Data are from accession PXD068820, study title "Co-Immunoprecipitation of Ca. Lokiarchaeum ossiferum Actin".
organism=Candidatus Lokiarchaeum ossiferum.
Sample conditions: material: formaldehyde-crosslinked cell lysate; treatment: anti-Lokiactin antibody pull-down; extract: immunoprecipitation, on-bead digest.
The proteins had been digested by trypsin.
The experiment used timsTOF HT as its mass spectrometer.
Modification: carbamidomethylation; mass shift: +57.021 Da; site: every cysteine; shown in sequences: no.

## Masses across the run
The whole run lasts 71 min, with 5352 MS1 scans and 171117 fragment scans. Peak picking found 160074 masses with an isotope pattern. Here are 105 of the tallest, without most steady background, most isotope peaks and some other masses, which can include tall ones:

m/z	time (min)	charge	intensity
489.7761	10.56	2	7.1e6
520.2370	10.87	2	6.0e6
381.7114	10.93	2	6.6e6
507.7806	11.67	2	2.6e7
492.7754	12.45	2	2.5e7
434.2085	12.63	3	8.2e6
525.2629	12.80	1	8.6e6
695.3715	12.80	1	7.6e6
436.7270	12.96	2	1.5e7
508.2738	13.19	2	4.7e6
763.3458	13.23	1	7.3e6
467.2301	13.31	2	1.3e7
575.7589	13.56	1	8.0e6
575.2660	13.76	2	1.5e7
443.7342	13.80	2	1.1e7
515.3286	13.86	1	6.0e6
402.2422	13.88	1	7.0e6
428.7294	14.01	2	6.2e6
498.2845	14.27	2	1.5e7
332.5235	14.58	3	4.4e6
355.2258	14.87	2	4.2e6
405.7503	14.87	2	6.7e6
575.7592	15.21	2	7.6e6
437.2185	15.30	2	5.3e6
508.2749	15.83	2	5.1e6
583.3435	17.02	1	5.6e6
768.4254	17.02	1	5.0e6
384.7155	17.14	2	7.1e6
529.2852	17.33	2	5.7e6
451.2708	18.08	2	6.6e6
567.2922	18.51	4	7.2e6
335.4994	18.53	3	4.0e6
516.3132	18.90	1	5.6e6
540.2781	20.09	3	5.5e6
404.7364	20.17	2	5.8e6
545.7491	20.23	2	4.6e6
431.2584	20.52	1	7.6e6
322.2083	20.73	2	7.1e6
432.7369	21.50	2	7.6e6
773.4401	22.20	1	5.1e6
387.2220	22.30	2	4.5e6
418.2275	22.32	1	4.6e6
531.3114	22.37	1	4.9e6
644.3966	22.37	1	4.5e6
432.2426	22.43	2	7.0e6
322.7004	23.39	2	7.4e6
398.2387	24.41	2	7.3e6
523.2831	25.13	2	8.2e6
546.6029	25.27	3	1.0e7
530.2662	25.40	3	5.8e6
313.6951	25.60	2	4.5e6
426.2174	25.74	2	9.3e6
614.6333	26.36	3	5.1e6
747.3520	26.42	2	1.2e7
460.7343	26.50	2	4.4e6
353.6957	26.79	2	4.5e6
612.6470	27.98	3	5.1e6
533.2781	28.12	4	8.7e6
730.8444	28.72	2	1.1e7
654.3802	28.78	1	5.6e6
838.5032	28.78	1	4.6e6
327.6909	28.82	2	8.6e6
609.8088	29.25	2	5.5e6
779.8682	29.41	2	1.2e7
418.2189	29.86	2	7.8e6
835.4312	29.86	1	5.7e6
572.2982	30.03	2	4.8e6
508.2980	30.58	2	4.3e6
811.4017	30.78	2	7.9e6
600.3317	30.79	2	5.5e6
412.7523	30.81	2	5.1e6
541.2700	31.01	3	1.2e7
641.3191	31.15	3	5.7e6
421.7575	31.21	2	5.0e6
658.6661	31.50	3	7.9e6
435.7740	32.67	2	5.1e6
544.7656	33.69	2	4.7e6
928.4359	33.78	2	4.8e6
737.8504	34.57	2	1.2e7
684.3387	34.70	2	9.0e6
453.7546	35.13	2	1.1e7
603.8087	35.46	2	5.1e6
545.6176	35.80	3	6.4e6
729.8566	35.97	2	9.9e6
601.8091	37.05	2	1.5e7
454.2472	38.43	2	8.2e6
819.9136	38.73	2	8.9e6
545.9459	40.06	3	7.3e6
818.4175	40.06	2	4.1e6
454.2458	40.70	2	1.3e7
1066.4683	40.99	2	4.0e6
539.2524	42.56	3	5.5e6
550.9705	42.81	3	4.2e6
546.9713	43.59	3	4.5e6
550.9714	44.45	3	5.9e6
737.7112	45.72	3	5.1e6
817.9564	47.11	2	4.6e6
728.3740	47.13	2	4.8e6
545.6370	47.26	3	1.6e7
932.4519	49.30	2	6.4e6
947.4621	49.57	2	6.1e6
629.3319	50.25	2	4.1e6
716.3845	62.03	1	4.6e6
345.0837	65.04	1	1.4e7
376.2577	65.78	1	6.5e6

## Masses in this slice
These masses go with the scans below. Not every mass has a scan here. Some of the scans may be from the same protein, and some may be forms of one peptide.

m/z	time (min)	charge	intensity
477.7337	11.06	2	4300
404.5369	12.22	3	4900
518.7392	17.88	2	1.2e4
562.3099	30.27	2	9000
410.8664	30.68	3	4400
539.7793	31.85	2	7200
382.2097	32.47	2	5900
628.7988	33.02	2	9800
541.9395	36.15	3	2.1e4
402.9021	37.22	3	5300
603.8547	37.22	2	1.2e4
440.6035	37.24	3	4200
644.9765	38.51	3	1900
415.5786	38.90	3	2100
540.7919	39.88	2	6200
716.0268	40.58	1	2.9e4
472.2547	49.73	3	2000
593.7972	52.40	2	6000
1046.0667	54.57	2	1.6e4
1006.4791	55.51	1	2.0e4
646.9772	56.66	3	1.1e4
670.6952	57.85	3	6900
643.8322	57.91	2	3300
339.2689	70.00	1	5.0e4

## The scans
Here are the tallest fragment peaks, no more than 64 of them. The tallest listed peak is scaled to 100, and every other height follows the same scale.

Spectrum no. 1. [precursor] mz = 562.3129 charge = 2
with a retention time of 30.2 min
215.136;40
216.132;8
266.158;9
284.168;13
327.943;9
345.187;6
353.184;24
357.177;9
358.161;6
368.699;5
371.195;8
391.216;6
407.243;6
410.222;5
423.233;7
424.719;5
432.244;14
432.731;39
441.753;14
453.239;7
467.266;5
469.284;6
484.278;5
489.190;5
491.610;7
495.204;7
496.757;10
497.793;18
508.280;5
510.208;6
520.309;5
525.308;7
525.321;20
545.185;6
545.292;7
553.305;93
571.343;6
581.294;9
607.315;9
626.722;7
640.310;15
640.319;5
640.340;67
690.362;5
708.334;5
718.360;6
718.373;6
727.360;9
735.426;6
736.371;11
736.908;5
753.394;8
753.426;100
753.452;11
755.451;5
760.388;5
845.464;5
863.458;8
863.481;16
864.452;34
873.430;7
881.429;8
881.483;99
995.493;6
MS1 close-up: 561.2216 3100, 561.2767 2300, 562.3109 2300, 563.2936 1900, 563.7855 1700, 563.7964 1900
First choice: EIQLDQLHK (0.99)
Explained peaks:
y6	753.426
y7	881.483
parent-H2O²⁺	553.305
y5	640.340
a2	215.136
y7-NH3²⁺	432.731
y7-NH3	864.452
b3-H2O	353.184
y8²⁺	497.793
y7-H2O	863.481
y7-H2O²⁺	432.244
y2	284.168
b6	727.360
internal QLD	357.177
b5-H2O	581.294
b3	371.195
y4	525.308
y6-H2O	735.426
y6-NH3²⁺	368.699
b4	484.278
y4-NH3	508.280

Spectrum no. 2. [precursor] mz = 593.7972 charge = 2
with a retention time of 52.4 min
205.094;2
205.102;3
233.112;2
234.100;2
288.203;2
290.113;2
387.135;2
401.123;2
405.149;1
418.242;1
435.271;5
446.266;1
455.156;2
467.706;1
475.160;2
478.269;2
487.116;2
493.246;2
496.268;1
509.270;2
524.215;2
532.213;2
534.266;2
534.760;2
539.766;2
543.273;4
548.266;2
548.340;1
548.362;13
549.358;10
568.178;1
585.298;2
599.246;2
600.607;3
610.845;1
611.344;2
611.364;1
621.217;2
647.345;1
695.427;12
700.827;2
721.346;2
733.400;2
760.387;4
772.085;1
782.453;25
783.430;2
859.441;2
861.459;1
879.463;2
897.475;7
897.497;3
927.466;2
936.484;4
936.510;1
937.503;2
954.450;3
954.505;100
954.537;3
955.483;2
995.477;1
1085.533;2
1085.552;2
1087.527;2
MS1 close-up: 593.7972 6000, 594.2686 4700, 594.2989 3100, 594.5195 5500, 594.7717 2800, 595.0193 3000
First choice: TMGDSFIFIR (0.99)
Explained peaks:
y8	954.505
y6	782.453
y4	548.362
y5	695.427
y7	897.475
y3	435.271
y9²⁺	543.273
y8-H2O	936.484
a2	205.102
y9	1085.552
b4-H2O	387.135
y2	288.203
b3	290.113
parent-NH3²⁺	585.298
y9-H2O²⁺	534.266
y9-NH3²⁺	534.760
y7-H2O	879.463
b4	405.149
y3-NH3	418.242

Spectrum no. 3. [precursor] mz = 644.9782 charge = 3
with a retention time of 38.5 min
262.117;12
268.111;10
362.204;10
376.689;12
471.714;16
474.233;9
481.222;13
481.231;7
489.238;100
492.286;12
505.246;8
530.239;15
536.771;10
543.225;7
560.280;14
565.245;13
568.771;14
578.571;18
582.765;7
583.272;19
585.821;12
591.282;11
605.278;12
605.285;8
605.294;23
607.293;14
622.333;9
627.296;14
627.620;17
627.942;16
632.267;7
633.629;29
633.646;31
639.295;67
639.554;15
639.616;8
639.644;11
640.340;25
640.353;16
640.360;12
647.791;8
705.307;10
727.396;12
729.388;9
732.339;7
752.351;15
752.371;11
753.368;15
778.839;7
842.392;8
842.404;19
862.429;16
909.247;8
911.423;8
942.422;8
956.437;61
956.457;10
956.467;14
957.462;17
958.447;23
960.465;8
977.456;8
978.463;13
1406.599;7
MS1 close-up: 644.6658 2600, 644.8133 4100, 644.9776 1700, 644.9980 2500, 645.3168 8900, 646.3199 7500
First choice: HEILFSDNPQFNENTK (0.90)
Explained peaks:
y8²⁺	489.238
parent-NH3³⁺	639.295
b5	640.340
b7	842.404
y6	752.351
y6²⁺	376.689
b10²⁺	591.282
y3	362.204
b8	956.457
b5-H2O	622.333
y5	605.285
y8	977.456
b10-NH3²⁺	582.765

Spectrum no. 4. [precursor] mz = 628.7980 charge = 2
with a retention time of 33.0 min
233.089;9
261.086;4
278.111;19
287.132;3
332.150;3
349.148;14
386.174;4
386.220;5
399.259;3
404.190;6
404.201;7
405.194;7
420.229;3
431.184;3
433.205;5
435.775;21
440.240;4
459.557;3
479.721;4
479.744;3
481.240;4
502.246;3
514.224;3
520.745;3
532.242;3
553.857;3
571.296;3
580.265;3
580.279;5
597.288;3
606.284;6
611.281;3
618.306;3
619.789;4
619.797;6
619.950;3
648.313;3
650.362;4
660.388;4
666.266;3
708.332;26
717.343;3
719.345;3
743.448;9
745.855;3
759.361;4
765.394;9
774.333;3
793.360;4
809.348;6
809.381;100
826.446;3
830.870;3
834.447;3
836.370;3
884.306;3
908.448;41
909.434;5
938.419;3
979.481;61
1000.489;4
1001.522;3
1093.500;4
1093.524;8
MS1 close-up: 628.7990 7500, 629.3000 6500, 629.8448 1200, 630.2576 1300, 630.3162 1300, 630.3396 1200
First choice: YNAVTQFEER (0.99)
Explained peaks:
y6	809.381
y8	979.481
y7	908.448
y5	708.332
b2	278.111
b3	349.148
y9	1093.524
y6²⁺	405.194
parent-H2O²⁺	619.797
y4	580.279
y3	433.205
b2-NH3	261.086
y8-H2O²⁺	481.240
y2-NH3	287.132
b5-NH3	532.242

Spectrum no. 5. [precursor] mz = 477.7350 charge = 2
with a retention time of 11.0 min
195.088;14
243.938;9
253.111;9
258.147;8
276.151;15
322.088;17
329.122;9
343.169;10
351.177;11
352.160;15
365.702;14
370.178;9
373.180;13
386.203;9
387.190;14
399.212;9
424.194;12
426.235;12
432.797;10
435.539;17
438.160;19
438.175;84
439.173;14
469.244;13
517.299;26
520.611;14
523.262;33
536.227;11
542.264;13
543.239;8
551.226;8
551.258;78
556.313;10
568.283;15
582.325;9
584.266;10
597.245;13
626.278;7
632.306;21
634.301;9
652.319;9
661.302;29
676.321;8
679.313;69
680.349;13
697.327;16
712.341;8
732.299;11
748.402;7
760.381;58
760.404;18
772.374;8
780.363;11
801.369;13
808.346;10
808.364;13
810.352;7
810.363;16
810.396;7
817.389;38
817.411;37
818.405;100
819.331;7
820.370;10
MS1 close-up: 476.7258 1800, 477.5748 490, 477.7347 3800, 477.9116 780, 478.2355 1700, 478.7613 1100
First choice: HGGADIQEK (0.99)
Explained peaks:
b5	438.175
b6	551.258
b7	679.313
y7	760.381
y8	817.411
a6	523.262
b7-H2O	661.302
y4	517.299
y2	276.151
b2	195.088
y3-NH3	387.190
b8	808.364
a8	780.363
y3-H2O	386.203
y2-H2O	258.147

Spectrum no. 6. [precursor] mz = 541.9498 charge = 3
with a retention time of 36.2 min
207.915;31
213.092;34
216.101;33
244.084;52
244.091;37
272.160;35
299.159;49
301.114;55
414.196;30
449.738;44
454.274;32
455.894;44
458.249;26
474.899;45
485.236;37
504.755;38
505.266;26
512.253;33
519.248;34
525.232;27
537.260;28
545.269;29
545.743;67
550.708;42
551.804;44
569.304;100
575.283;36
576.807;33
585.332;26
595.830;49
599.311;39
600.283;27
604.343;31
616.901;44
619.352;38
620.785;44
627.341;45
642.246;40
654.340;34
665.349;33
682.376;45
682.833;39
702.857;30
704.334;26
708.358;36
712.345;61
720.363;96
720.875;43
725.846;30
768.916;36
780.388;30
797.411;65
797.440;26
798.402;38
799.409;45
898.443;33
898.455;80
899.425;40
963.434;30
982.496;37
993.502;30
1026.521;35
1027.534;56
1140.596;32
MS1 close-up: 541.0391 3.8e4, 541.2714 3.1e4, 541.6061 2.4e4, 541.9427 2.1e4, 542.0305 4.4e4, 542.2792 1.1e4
First choice: AINEGLQTDIDHAVK (0.99)
Explained peaks:
y5	569.304
y13²⁺	720.363
y8	898.455
y7	797.411
internal NEG	301.114
y6	682.376
y8²⁺	449.738
y9-H2O²⁺	504.755
b5	485.236
b7-H2O	708.358
y9	1026.521
y12-H2O²⁺	654.340
y6-NH3	665.349
y4	454.274
y7-NH3	780.388
internal INEG	414.196

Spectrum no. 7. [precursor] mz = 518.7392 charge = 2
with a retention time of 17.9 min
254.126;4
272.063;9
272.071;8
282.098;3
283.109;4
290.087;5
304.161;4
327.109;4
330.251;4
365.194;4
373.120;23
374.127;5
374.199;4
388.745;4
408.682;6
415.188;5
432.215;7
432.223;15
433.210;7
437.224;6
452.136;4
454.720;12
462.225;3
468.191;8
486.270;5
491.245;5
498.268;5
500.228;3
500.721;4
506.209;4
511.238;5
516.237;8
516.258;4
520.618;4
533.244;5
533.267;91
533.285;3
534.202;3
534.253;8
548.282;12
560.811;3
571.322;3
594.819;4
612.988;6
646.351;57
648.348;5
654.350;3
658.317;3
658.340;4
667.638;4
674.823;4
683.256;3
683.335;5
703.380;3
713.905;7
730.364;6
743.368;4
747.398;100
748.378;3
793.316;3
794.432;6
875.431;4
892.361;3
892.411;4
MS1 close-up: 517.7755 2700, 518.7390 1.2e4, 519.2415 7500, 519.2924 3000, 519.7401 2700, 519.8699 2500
First choice: ECTLTQER (0.99)
Explained peaks:
y6	747.398
y4	533.267
y5	646.351
b3-H2O	373.120
y3	432.223
y4-NH3	516.237
b2-H2O	272.071
y3-NH3	415.188
y2	304.161
y6-H2O²⁺	365.194
y6²⁺	374.199

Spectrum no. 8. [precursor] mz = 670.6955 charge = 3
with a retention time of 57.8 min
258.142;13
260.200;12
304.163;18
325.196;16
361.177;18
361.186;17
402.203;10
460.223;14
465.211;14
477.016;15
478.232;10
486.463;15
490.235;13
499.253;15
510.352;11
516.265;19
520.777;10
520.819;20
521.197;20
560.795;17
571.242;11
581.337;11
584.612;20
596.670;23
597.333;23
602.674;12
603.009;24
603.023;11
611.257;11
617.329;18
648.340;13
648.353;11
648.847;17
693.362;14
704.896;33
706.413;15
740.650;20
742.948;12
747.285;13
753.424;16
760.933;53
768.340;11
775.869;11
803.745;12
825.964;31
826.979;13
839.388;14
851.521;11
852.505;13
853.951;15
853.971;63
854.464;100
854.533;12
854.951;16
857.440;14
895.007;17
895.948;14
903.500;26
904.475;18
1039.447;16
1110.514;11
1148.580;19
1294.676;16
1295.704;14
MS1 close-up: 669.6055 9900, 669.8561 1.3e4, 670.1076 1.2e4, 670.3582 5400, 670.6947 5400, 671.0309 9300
First choice: GFVGEILSNNQPMLHIIK (0.90)
Explained peaks:
y15²⁺	853.971
y13²⁺	760.933
y16²⁺	903.500
b3	304.163
b4	361.186
y11	1294.676
b5	490.235
y2	260.200
y7	851.521

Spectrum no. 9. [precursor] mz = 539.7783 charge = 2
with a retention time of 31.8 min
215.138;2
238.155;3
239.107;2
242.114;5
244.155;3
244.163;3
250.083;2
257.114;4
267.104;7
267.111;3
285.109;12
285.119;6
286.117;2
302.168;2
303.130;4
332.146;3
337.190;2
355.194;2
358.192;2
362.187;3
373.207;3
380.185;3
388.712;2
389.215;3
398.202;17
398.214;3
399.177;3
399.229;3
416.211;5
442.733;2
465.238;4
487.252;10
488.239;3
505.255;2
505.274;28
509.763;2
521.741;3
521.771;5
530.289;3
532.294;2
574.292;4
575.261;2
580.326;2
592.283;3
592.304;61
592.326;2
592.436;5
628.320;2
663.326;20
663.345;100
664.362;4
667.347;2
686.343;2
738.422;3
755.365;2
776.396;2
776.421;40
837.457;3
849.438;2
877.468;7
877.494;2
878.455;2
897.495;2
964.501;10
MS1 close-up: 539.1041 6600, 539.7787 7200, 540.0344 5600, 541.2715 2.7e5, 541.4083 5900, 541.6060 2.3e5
First choice: (carb)-ASTLASGVSSR (0.85)
Explained peaks:
y7	663.345
y6	592.304
y8	776.421
y5	505.274
b4-H2O	398.202
y10	964.501
b5	487.252
y9	877.468
b3-H2O	285.119
b4	416.211
b3	303.130
b6	574.292
internal STLA	373.207
y5-NH3	488.239
y8²⁺	388.712
internal STL	302.168
internal TL	215.138

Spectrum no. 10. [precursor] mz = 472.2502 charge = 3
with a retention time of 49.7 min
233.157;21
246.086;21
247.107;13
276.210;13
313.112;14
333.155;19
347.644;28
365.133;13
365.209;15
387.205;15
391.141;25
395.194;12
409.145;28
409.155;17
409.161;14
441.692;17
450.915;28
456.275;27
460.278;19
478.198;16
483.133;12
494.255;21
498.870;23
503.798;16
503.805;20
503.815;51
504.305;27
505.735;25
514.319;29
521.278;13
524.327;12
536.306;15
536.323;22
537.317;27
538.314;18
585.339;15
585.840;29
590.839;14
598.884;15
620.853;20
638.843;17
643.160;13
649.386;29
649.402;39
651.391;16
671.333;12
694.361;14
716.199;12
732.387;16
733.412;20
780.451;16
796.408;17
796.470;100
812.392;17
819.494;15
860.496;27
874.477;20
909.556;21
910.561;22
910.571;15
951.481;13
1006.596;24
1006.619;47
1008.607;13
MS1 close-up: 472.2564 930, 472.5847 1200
First choice: MNYPLFINFKK (0.90)
Explained peaks:
y6	796.470
y8	1006.619
y5	649.402
b3-H2O	391.141
y4	536.323
y7+i	910.561
y7	909.556
y8²⁺	503.805
b3	409.155
y9²⁺	585.339
internal YPLF	521.278

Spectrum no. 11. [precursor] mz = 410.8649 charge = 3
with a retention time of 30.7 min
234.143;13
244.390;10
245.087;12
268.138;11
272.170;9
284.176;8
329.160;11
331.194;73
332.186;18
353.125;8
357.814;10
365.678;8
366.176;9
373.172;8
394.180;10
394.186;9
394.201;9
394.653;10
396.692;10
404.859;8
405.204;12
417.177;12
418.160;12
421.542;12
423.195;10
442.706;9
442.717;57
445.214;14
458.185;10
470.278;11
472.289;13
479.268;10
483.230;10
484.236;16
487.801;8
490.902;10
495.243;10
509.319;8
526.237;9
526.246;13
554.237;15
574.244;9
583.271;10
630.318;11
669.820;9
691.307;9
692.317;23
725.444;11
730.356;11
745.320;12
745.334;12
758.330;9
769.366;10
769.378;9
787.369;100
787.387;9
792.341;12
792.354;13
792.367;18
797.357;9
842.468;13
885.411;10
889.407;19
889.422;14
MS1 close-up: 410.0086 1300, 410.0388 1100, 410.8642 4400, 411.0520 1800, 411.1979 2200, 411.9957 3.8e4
First choice: QAFPGFDHPSK (0.95)
Explained peaks:
y7	787.369
y3	331.194
y8²⁺	442.717
y2	234.143
b7-H2O	745.334
internal PGFD	417.177
y6	730.356
b3-H2O	329.160
y7-H2O	769.366
y5	583.271
b5-H2O	483.230
y7²⁺	394.186
parent-H2O³⁺	404.859
y6²⁺	365.678

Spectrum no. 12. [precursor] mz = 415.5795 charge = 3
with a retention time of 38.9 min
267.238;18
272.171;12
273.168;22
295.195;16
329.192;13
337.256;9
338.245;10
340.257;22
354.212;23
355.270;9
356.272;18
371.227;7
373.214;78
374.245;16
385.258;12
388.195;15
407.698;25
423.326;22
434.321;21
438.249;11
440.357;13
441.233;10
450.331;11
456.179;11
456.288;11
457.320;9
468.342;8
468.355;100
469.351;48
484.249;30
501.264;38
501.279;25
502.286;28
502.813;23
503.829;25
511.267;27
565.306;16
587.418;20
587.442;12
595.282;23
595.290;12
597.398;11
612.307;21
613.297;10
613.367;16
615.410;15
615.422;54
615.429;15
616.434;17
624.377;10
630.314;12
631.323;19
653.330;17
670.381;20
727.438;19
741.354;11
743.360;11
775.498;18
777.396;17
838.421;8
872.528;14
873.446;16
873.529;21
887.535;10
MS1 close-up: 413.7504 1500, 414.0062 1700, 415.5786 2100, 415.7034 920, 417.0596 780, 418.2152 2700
First choice: KLIIFEQTPR (0.99)
Explained peaks:
b4	468.355
y3	373.214
b5	615.422
y4-NH3	484.249
y8²⁺	502.286
y4	501.279
internal LII	340.257
y5-H2O	612.307
b6-NH3	727.438
y6	777.396
internal IIF	374.245
y7-NH3	873.446
b7	872.528
a4	440.357
y2	272.171
y5	630.314
b3-NH3	338.245
y5-NH3	613.297
b3-H2O	337.256
b3	355.270

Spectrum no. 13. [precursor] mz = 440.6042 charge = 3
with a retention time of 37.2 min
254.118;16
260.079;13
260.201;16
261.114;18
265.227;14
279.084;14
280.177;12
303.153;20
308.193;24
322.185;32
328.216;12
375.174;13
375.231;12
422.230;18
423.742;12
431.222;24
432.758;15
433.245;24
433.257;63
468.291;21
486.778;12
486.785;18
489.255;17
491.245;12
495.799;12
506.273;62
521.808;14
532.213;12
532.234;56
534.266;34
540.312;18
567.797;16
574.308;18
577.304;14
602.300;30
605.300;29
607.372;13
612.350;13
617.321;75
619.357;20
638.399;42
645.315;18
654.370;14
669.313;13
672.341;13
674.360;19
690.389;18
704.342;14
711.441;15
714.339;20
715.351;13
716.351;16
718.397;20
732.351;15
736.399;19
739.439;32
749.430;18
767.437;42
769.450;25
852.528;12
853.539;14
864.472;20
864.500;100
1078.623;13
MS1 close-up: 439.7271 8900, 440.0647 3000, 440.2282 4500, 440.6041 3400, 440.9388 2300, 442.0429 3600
First choice: KITLPEGIHALK (0.99)
Explained peaks:
y8	864.500
y7	767.437
y6	638.399
internal PEGIH	534.266
b7	739.439
y4	468.291
y7-H2O	749.430
y2	260.201
y8²⁺	432.758
a7	711.441
b10-H2O²⁺	521.808
y10	1078.623
y8-H2O²⁺	423.742
b9-NH3²⁺	486.778
b8	852.528

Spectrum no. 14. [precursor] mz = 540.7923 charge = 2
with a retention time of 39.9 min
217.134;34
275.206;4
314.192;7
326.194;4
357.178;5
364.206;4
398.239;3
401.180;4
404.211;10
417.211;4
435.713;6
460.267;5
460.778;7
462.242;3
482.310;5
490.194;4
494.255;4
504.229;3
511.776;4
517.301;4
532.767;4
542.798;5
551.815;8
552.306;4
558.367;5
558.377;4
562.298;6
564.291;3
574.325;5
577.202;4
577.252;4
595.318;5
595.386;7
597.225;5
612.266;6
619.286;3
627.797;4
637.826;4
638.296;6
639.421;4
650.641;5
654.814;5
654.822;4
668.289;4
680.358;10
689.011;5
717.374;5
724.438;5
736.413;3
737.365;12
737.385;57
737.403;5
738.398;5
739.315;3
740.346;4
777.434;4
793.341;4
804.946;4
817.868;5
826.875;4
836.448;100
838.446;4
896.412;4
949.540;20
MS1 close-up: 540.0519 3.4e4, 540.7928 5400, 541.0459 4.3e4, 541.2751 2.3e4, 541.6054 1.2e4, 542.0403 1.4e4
First choice: MLVGYLGAEK (0.99)
Explained peaks:
y8	836.448
y7	737.385
a2	217.134
y9	949.540
y6	680.358
y4	404.211
y5	517.301
b3-H2O	326.194
b5	564.291

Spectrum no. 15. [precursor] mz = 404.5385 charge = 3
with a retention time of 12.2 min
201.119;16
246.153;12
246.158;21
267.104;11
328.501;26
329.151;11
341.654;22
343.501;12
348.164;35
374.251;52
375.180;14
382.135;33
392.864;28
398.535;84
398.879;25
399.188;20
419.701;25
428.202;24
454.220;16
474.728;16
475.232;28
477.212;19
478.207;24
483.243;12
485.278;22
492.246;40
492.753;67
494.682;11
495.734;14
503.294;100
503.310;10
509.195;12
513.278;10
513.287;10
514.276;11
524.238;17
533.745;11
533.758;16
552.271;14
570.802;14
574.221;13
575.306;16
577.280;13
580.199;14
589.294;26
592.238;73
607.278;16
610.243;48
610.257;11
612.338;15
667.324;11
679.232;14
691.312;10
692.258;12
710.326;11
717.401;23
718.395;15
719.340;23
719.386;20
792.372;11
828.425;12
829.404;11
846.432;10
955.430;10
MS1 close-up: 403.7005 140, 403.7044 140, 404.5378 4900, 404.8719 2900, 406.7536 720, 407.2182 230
First choice: EVHEDVEARK (0.99)
Explained peaks:
y4	503.294
parent-H2O³⁺	398.535
b5-H2O	592.238
y3	374.251
b5	610.243
y8²⁺	492.246
b3-H2O	348.164
internal HED	382.135
y8³⁺	328.501
y6	717.401
y4-H2O	485.278
b4-H2O	477.212
b9-H2O²⁺	524.238
a2	201.119
y8-H2O²⁺	483.243
y7-H2O	828.425
y7-NH3	829.404
y7	846.432
b6-H2O	691.312

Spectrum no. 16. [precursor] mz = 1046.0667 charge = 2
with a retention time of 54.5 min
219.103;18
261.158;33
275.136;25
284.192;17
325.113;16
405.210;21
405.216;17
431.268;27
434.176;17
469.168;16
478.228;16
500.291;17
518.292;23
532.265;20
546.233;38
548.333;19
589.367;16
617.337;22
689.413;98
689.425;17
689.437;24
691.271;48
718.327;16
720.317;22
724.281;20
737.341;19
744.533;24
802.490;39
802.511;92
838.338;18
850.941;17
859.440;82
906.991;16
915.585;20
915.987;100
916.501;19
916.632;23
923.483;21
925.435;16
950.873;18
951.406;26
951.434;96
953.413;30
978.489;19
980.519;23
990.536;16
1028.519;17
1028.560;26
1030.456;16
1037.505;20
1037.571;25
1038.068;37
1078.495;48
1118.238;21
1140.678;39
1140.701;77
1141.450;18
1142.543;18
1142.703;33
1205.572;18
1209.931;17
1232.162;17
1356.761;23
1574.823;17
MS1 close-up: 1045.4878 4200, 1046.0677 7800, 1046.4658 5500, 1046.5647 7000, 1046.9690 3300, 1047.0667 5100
First choice: IFIGSGCSEPQILTTQLVK (0.99)
Explained peaks:
y17²⁺	915.987
b9	951.434
y7	802.511
y16²⁺	859.440
y10	1140.701
b2	261.158
b4	431.268
y12	1356.761
y18-H2O²⁺	980.519
b5	518.292
y8	915.585
y16-NH3²⁺	850.941
internal FIGS	405.216
b5-H2O	500.291
y6	689.425
b10-H2O	1030.456
y17-H2O²⁺	906.991

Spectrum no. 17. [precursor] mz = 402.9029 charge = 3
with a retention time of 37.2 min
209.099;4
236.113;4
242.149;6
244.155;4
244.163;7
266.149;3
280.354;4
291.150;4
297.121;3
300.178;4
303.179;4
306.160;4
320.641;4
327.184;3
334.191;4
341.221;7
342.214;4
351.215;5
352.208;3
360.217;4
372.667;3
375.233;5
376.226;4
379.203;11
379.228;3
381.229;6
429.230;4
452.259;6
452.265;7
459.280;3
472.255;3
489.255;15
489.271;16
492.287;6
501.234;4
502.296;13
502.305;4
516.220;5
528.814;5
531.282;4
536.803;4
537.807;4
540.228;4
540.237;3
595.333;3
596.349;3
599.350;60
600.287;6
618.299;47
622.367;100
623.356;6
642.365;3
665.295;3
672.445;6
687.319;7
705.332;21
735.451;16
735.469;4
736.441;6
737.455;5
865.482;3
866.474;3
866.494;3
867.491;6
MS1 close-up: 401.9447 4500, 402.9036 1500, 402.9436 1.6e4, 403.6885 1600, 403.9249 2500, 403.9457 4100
First choice: VLQMIGIAHPK (0.98)
Explained peaks:
y6	622.367
y9-NH3²⁺	489.271
y7	735.451
y2	244.163
b3	341.221
y3	381.229
y4	452.259
internal GIA	242.149
y6-NH3²⁺	303.179
b4	472.255
b6	642.365
y8	866.494

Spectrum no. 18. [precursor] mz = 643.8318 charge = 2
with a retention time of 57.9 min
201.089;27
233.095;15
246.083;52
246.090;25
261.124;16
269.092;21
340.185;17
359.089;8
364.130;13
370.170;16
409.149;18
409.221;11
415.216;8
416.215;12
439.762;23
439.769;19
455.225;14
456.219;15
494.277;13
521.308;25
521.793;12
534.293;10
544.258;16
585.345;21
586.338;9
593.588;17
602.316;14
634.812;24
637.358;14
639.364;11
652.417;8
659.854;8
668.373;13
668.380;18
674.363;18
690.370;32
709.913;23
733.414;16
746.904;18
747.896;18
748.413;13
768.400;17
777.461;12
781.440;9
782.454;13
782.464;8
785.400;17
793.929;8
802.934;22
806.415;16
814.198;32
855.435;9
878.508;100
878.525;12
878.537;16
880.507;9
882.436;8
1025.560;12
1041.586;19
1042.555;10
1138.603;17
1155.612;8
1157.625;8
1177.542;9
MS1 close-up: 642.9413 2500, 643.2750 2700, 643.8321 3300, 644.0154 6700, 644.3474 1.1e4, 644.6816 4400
Compared with scan 10, this peptide measures about 128.08 Da lighter. The peaks in common include scan 10's b3. Shifted by that mass, divided by the ion's charge: scan 10's y6 to 668.380 (y5 here), y8²⁺ to 439.762 (y7²⁺ here).
First choice: MNYPLFINFK (0.99)
Explained peaks:
y7	878.508
b2	246.090
y4	521.308
y7²⁺	439.762
y8	1041.586
b3	409.149
y5	668.380
y9-NH3	1138.603
y9	1155.612

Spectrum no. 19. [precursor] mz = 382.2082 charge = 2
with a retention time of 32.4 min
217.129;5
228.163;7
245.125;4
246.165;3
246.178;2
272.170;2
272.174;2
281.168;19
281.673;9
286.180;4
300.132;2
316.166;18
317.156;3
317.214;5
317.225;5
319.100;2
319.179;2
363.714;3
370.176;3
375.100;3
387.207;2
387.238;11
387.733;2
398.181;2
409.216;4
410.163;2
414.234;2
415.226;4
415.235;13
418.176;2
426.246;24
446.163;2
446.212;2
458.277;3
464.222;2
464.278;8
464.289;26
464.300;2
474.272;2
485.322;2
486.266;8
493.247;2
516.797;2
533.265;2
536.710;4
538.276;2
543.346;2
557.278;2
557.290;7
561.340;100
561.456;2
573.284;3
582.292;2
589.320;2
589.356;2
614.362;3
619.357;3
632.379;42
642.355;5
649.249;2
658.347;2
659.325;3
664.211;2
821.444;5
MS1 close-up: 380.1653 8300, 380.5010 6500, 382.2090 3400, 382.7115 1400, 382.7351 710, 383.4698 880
First choice: MAPFAVK (0.95)
Explained peaks:
y5	561.340
y6	632.379
y4	464.289
y5²⁺	281.168
y3	317.214
internal PF-CO	217.129
internal PFAV	415.226
internal PF	245.125
y2	246.178
b3	300.132

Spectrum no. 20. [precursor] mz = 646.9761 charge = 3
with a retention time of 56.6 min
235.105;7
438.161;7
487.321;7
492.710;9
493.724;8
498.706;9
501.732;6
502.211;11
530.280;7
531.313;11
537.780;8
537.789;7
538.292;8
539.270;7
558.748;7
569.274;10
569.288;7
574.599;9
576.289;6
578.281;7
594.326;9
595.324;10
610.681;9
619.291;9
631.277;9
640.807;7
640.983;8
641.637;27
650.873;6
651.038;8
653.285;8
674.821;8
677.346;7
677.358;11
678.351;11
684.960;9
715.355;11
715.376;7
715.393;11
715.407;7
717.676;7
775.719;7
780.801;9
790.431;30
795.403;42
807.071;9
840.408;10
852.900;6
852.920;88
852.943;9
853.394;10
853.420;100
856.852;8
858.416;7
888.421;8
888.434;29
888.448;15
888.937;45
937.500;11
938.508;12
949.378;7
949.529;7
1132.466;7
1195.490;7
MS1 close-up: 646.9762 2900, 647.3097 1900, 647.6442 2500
First choice: YADCEIIHFLTLSDNK (0.99)
Explained peaks:
y14²⁺+i	853.420
y14²⁺	852.920
y15²⁺+i	888.937
y13²⁺	795.403
y7	790.431
y15²⁺	888.434
y8+i	938.508
y8	937.500
y12²⁺	715.393
b8-H2O²⁺	492.710
y10²⁺	594.326
y9²⁺	537.780
parent-H2O³⁺	640.983
y6	677.346
b2	235.105
y5	576.289
y11²⁺	650.873

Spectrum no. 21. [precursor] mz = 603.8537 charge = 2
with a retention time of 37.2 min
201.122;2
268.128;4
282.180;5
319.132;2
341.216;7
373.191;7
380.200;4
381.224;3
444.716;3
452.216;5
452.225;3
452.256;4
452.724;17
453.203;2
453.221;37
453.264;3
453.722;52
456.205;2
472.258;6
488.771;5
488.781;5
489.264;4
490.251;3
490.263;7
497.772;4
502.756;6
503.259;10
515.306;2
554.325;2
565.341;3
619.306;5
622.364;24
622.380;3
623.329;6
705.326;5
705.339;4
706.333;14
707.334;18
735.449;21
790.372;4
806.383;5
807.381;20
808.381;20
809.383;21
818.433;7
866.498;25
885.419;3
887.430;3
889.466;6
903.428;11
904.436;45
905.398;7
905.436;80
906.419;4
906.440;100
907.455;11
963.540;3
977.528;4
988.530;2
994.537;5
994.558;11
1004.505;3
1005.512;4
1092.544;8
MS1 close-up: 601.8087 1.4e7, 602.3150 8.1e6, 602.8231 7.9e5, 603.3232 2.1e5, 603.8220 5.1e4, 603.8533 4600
The same neutral mass as scan 17, in a different charge state and at about the same time. Shared peaks include that scan's b3, b4, y3, y4, y6, y7 and y8.
First choice: VLQMIGIAHPK (0.99)
Explained peaks:
y8	866.498
y6	622.364
y7	735.449
y9	994.558
b3	341.216
b4	472.258
y4	452.256
y9²⁺	497.772
y9-NH3²⁺	489.264
y9-NH3	977.528
y3	381.224
b9	963.540
y5	565.341
y10²⁺	554.325

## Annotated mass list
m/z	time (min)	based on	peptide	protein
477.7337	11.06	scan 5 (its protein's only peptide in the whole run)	HGGADIQEK	DUF354 domain-containing protein (A0ABY6HXQ1) (rests on one peptide)
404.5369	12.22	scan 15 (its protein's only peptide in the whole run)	EVHEDVEARK	NFACT RNA-binding domain-containing protein (A0ABY6HSW5) (rests on one peptide)
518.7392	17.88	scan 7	ECTLTQER	Aminopeptidase (A0ABY6HVA7)
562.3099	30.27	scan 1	EIQLDQLHK	Butyrate:acetyl-CoA coenzyme A-transferase (A0ABY6HTJ0)
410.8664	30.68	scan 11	QAFPGFDHPSK	Aminopeptidase (A0ABY6HVA7)
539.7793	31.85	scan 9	(carb)-ASTLASGVSSR	-
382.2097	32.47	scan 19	MAPFAVK	3-hydroxypropionyl-coenzyme A dehydratase (A0ABY6HT37)
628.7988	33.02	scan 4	YNAVTQFEER	Aminopeptidase (A0ABY6HVA7)
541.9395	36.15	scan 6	AINEGLQTDIDHAVK	3-hydroxypropionyl-coenzyme A dehydratase (A0ABY6HT37)
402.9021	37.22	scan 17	VLQMIGIAHPK	Butyrate:acetyl-CoA coenzyme A-transferase (A0ABY6HTJ0)
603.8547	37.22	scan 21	VLQMIGIAHPK	Butyrate:acetyl-CoA coenzyme A-transferase (A0ABY6HTJ0)
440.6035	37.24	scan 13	KITLPEGIHALK	Aminopeptidase (A0ABY6HVA7)
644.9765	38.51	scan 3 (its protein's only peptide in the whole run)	HEILFSDNPQFNENTK	Flagellar modification protein B (A0ABY6HWZ9) (rests on one peptide)
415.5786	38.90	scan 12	KLIIFEQTPR	Aminopeptidase (A0ABY6HVA7)
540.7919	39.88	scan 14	MLVGYLGAEK	Aminopeptidase (A0ABY6HVA7)
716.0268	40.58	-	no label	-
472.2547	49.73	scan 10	MNYPLFINFKK	LURP-one-related family protein (A0ABY6HQ68)
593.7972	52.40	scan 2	TMGDSFIFIR	Butyrate:acetyl-CoA coenzyme A-transferase (A0ABY6HTJ0)
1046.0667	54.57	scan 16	IFIGSGCSEPQILTTQLVK	Butyrate:acetyl-CoA coenzyme A-transferase (A0ABY6HTJ0)
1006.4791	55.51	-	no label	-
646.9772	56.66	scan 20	YADCEIIHFLTLSDNK	Butyrate:acetyl-CoA coenzyme A-transferase (A0ABY6HTJ0)
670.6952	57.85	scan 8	GFVGEILSNNQPMLHIIK	Butyrate:acetyl-CoA coenzyme A-transferase (A0ABY6HTJ0)
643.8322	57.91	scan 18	MNYPLFINFK	LURP-one-related family protein (A0ABY6HQ68)
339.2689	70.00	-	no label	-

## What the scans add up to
- Scans 1, 2, 8, 16, 17, 20 and 21: 6 peptides of Butyrate:acetyl-CoA coenzyme A-transferase (NEF87_002049, A0ABY6HTJ0). These scans cover residues 20-28, 36-54, 59-74, 171-180, 413-423 and 587-604 of its 642 residues.
- Scans 4, 7, 11, 12, 13 and 14: 6 peptides of Aminopeptidase (NEF87_002582, A0ABY6HVA7). These scans cover residues 112-121, 125-135, 168-177, 383-392, 450-457 and 497-508 of its 822 residues.
- Scans 6 and 19: 2 peptides of 3-hydroxypropionyl-coenzyme A dehydratase (NEF87_002967, A0ABY6HT37). These scans cover residues 201-207 and 212-226 of its 259 residues.
- Scans 10 and 18: 2 peptides of LURP-one-related family protein (NEF87_001768, A0ABY6HQ68). These scans cover residues 1-11 of its 189 residues.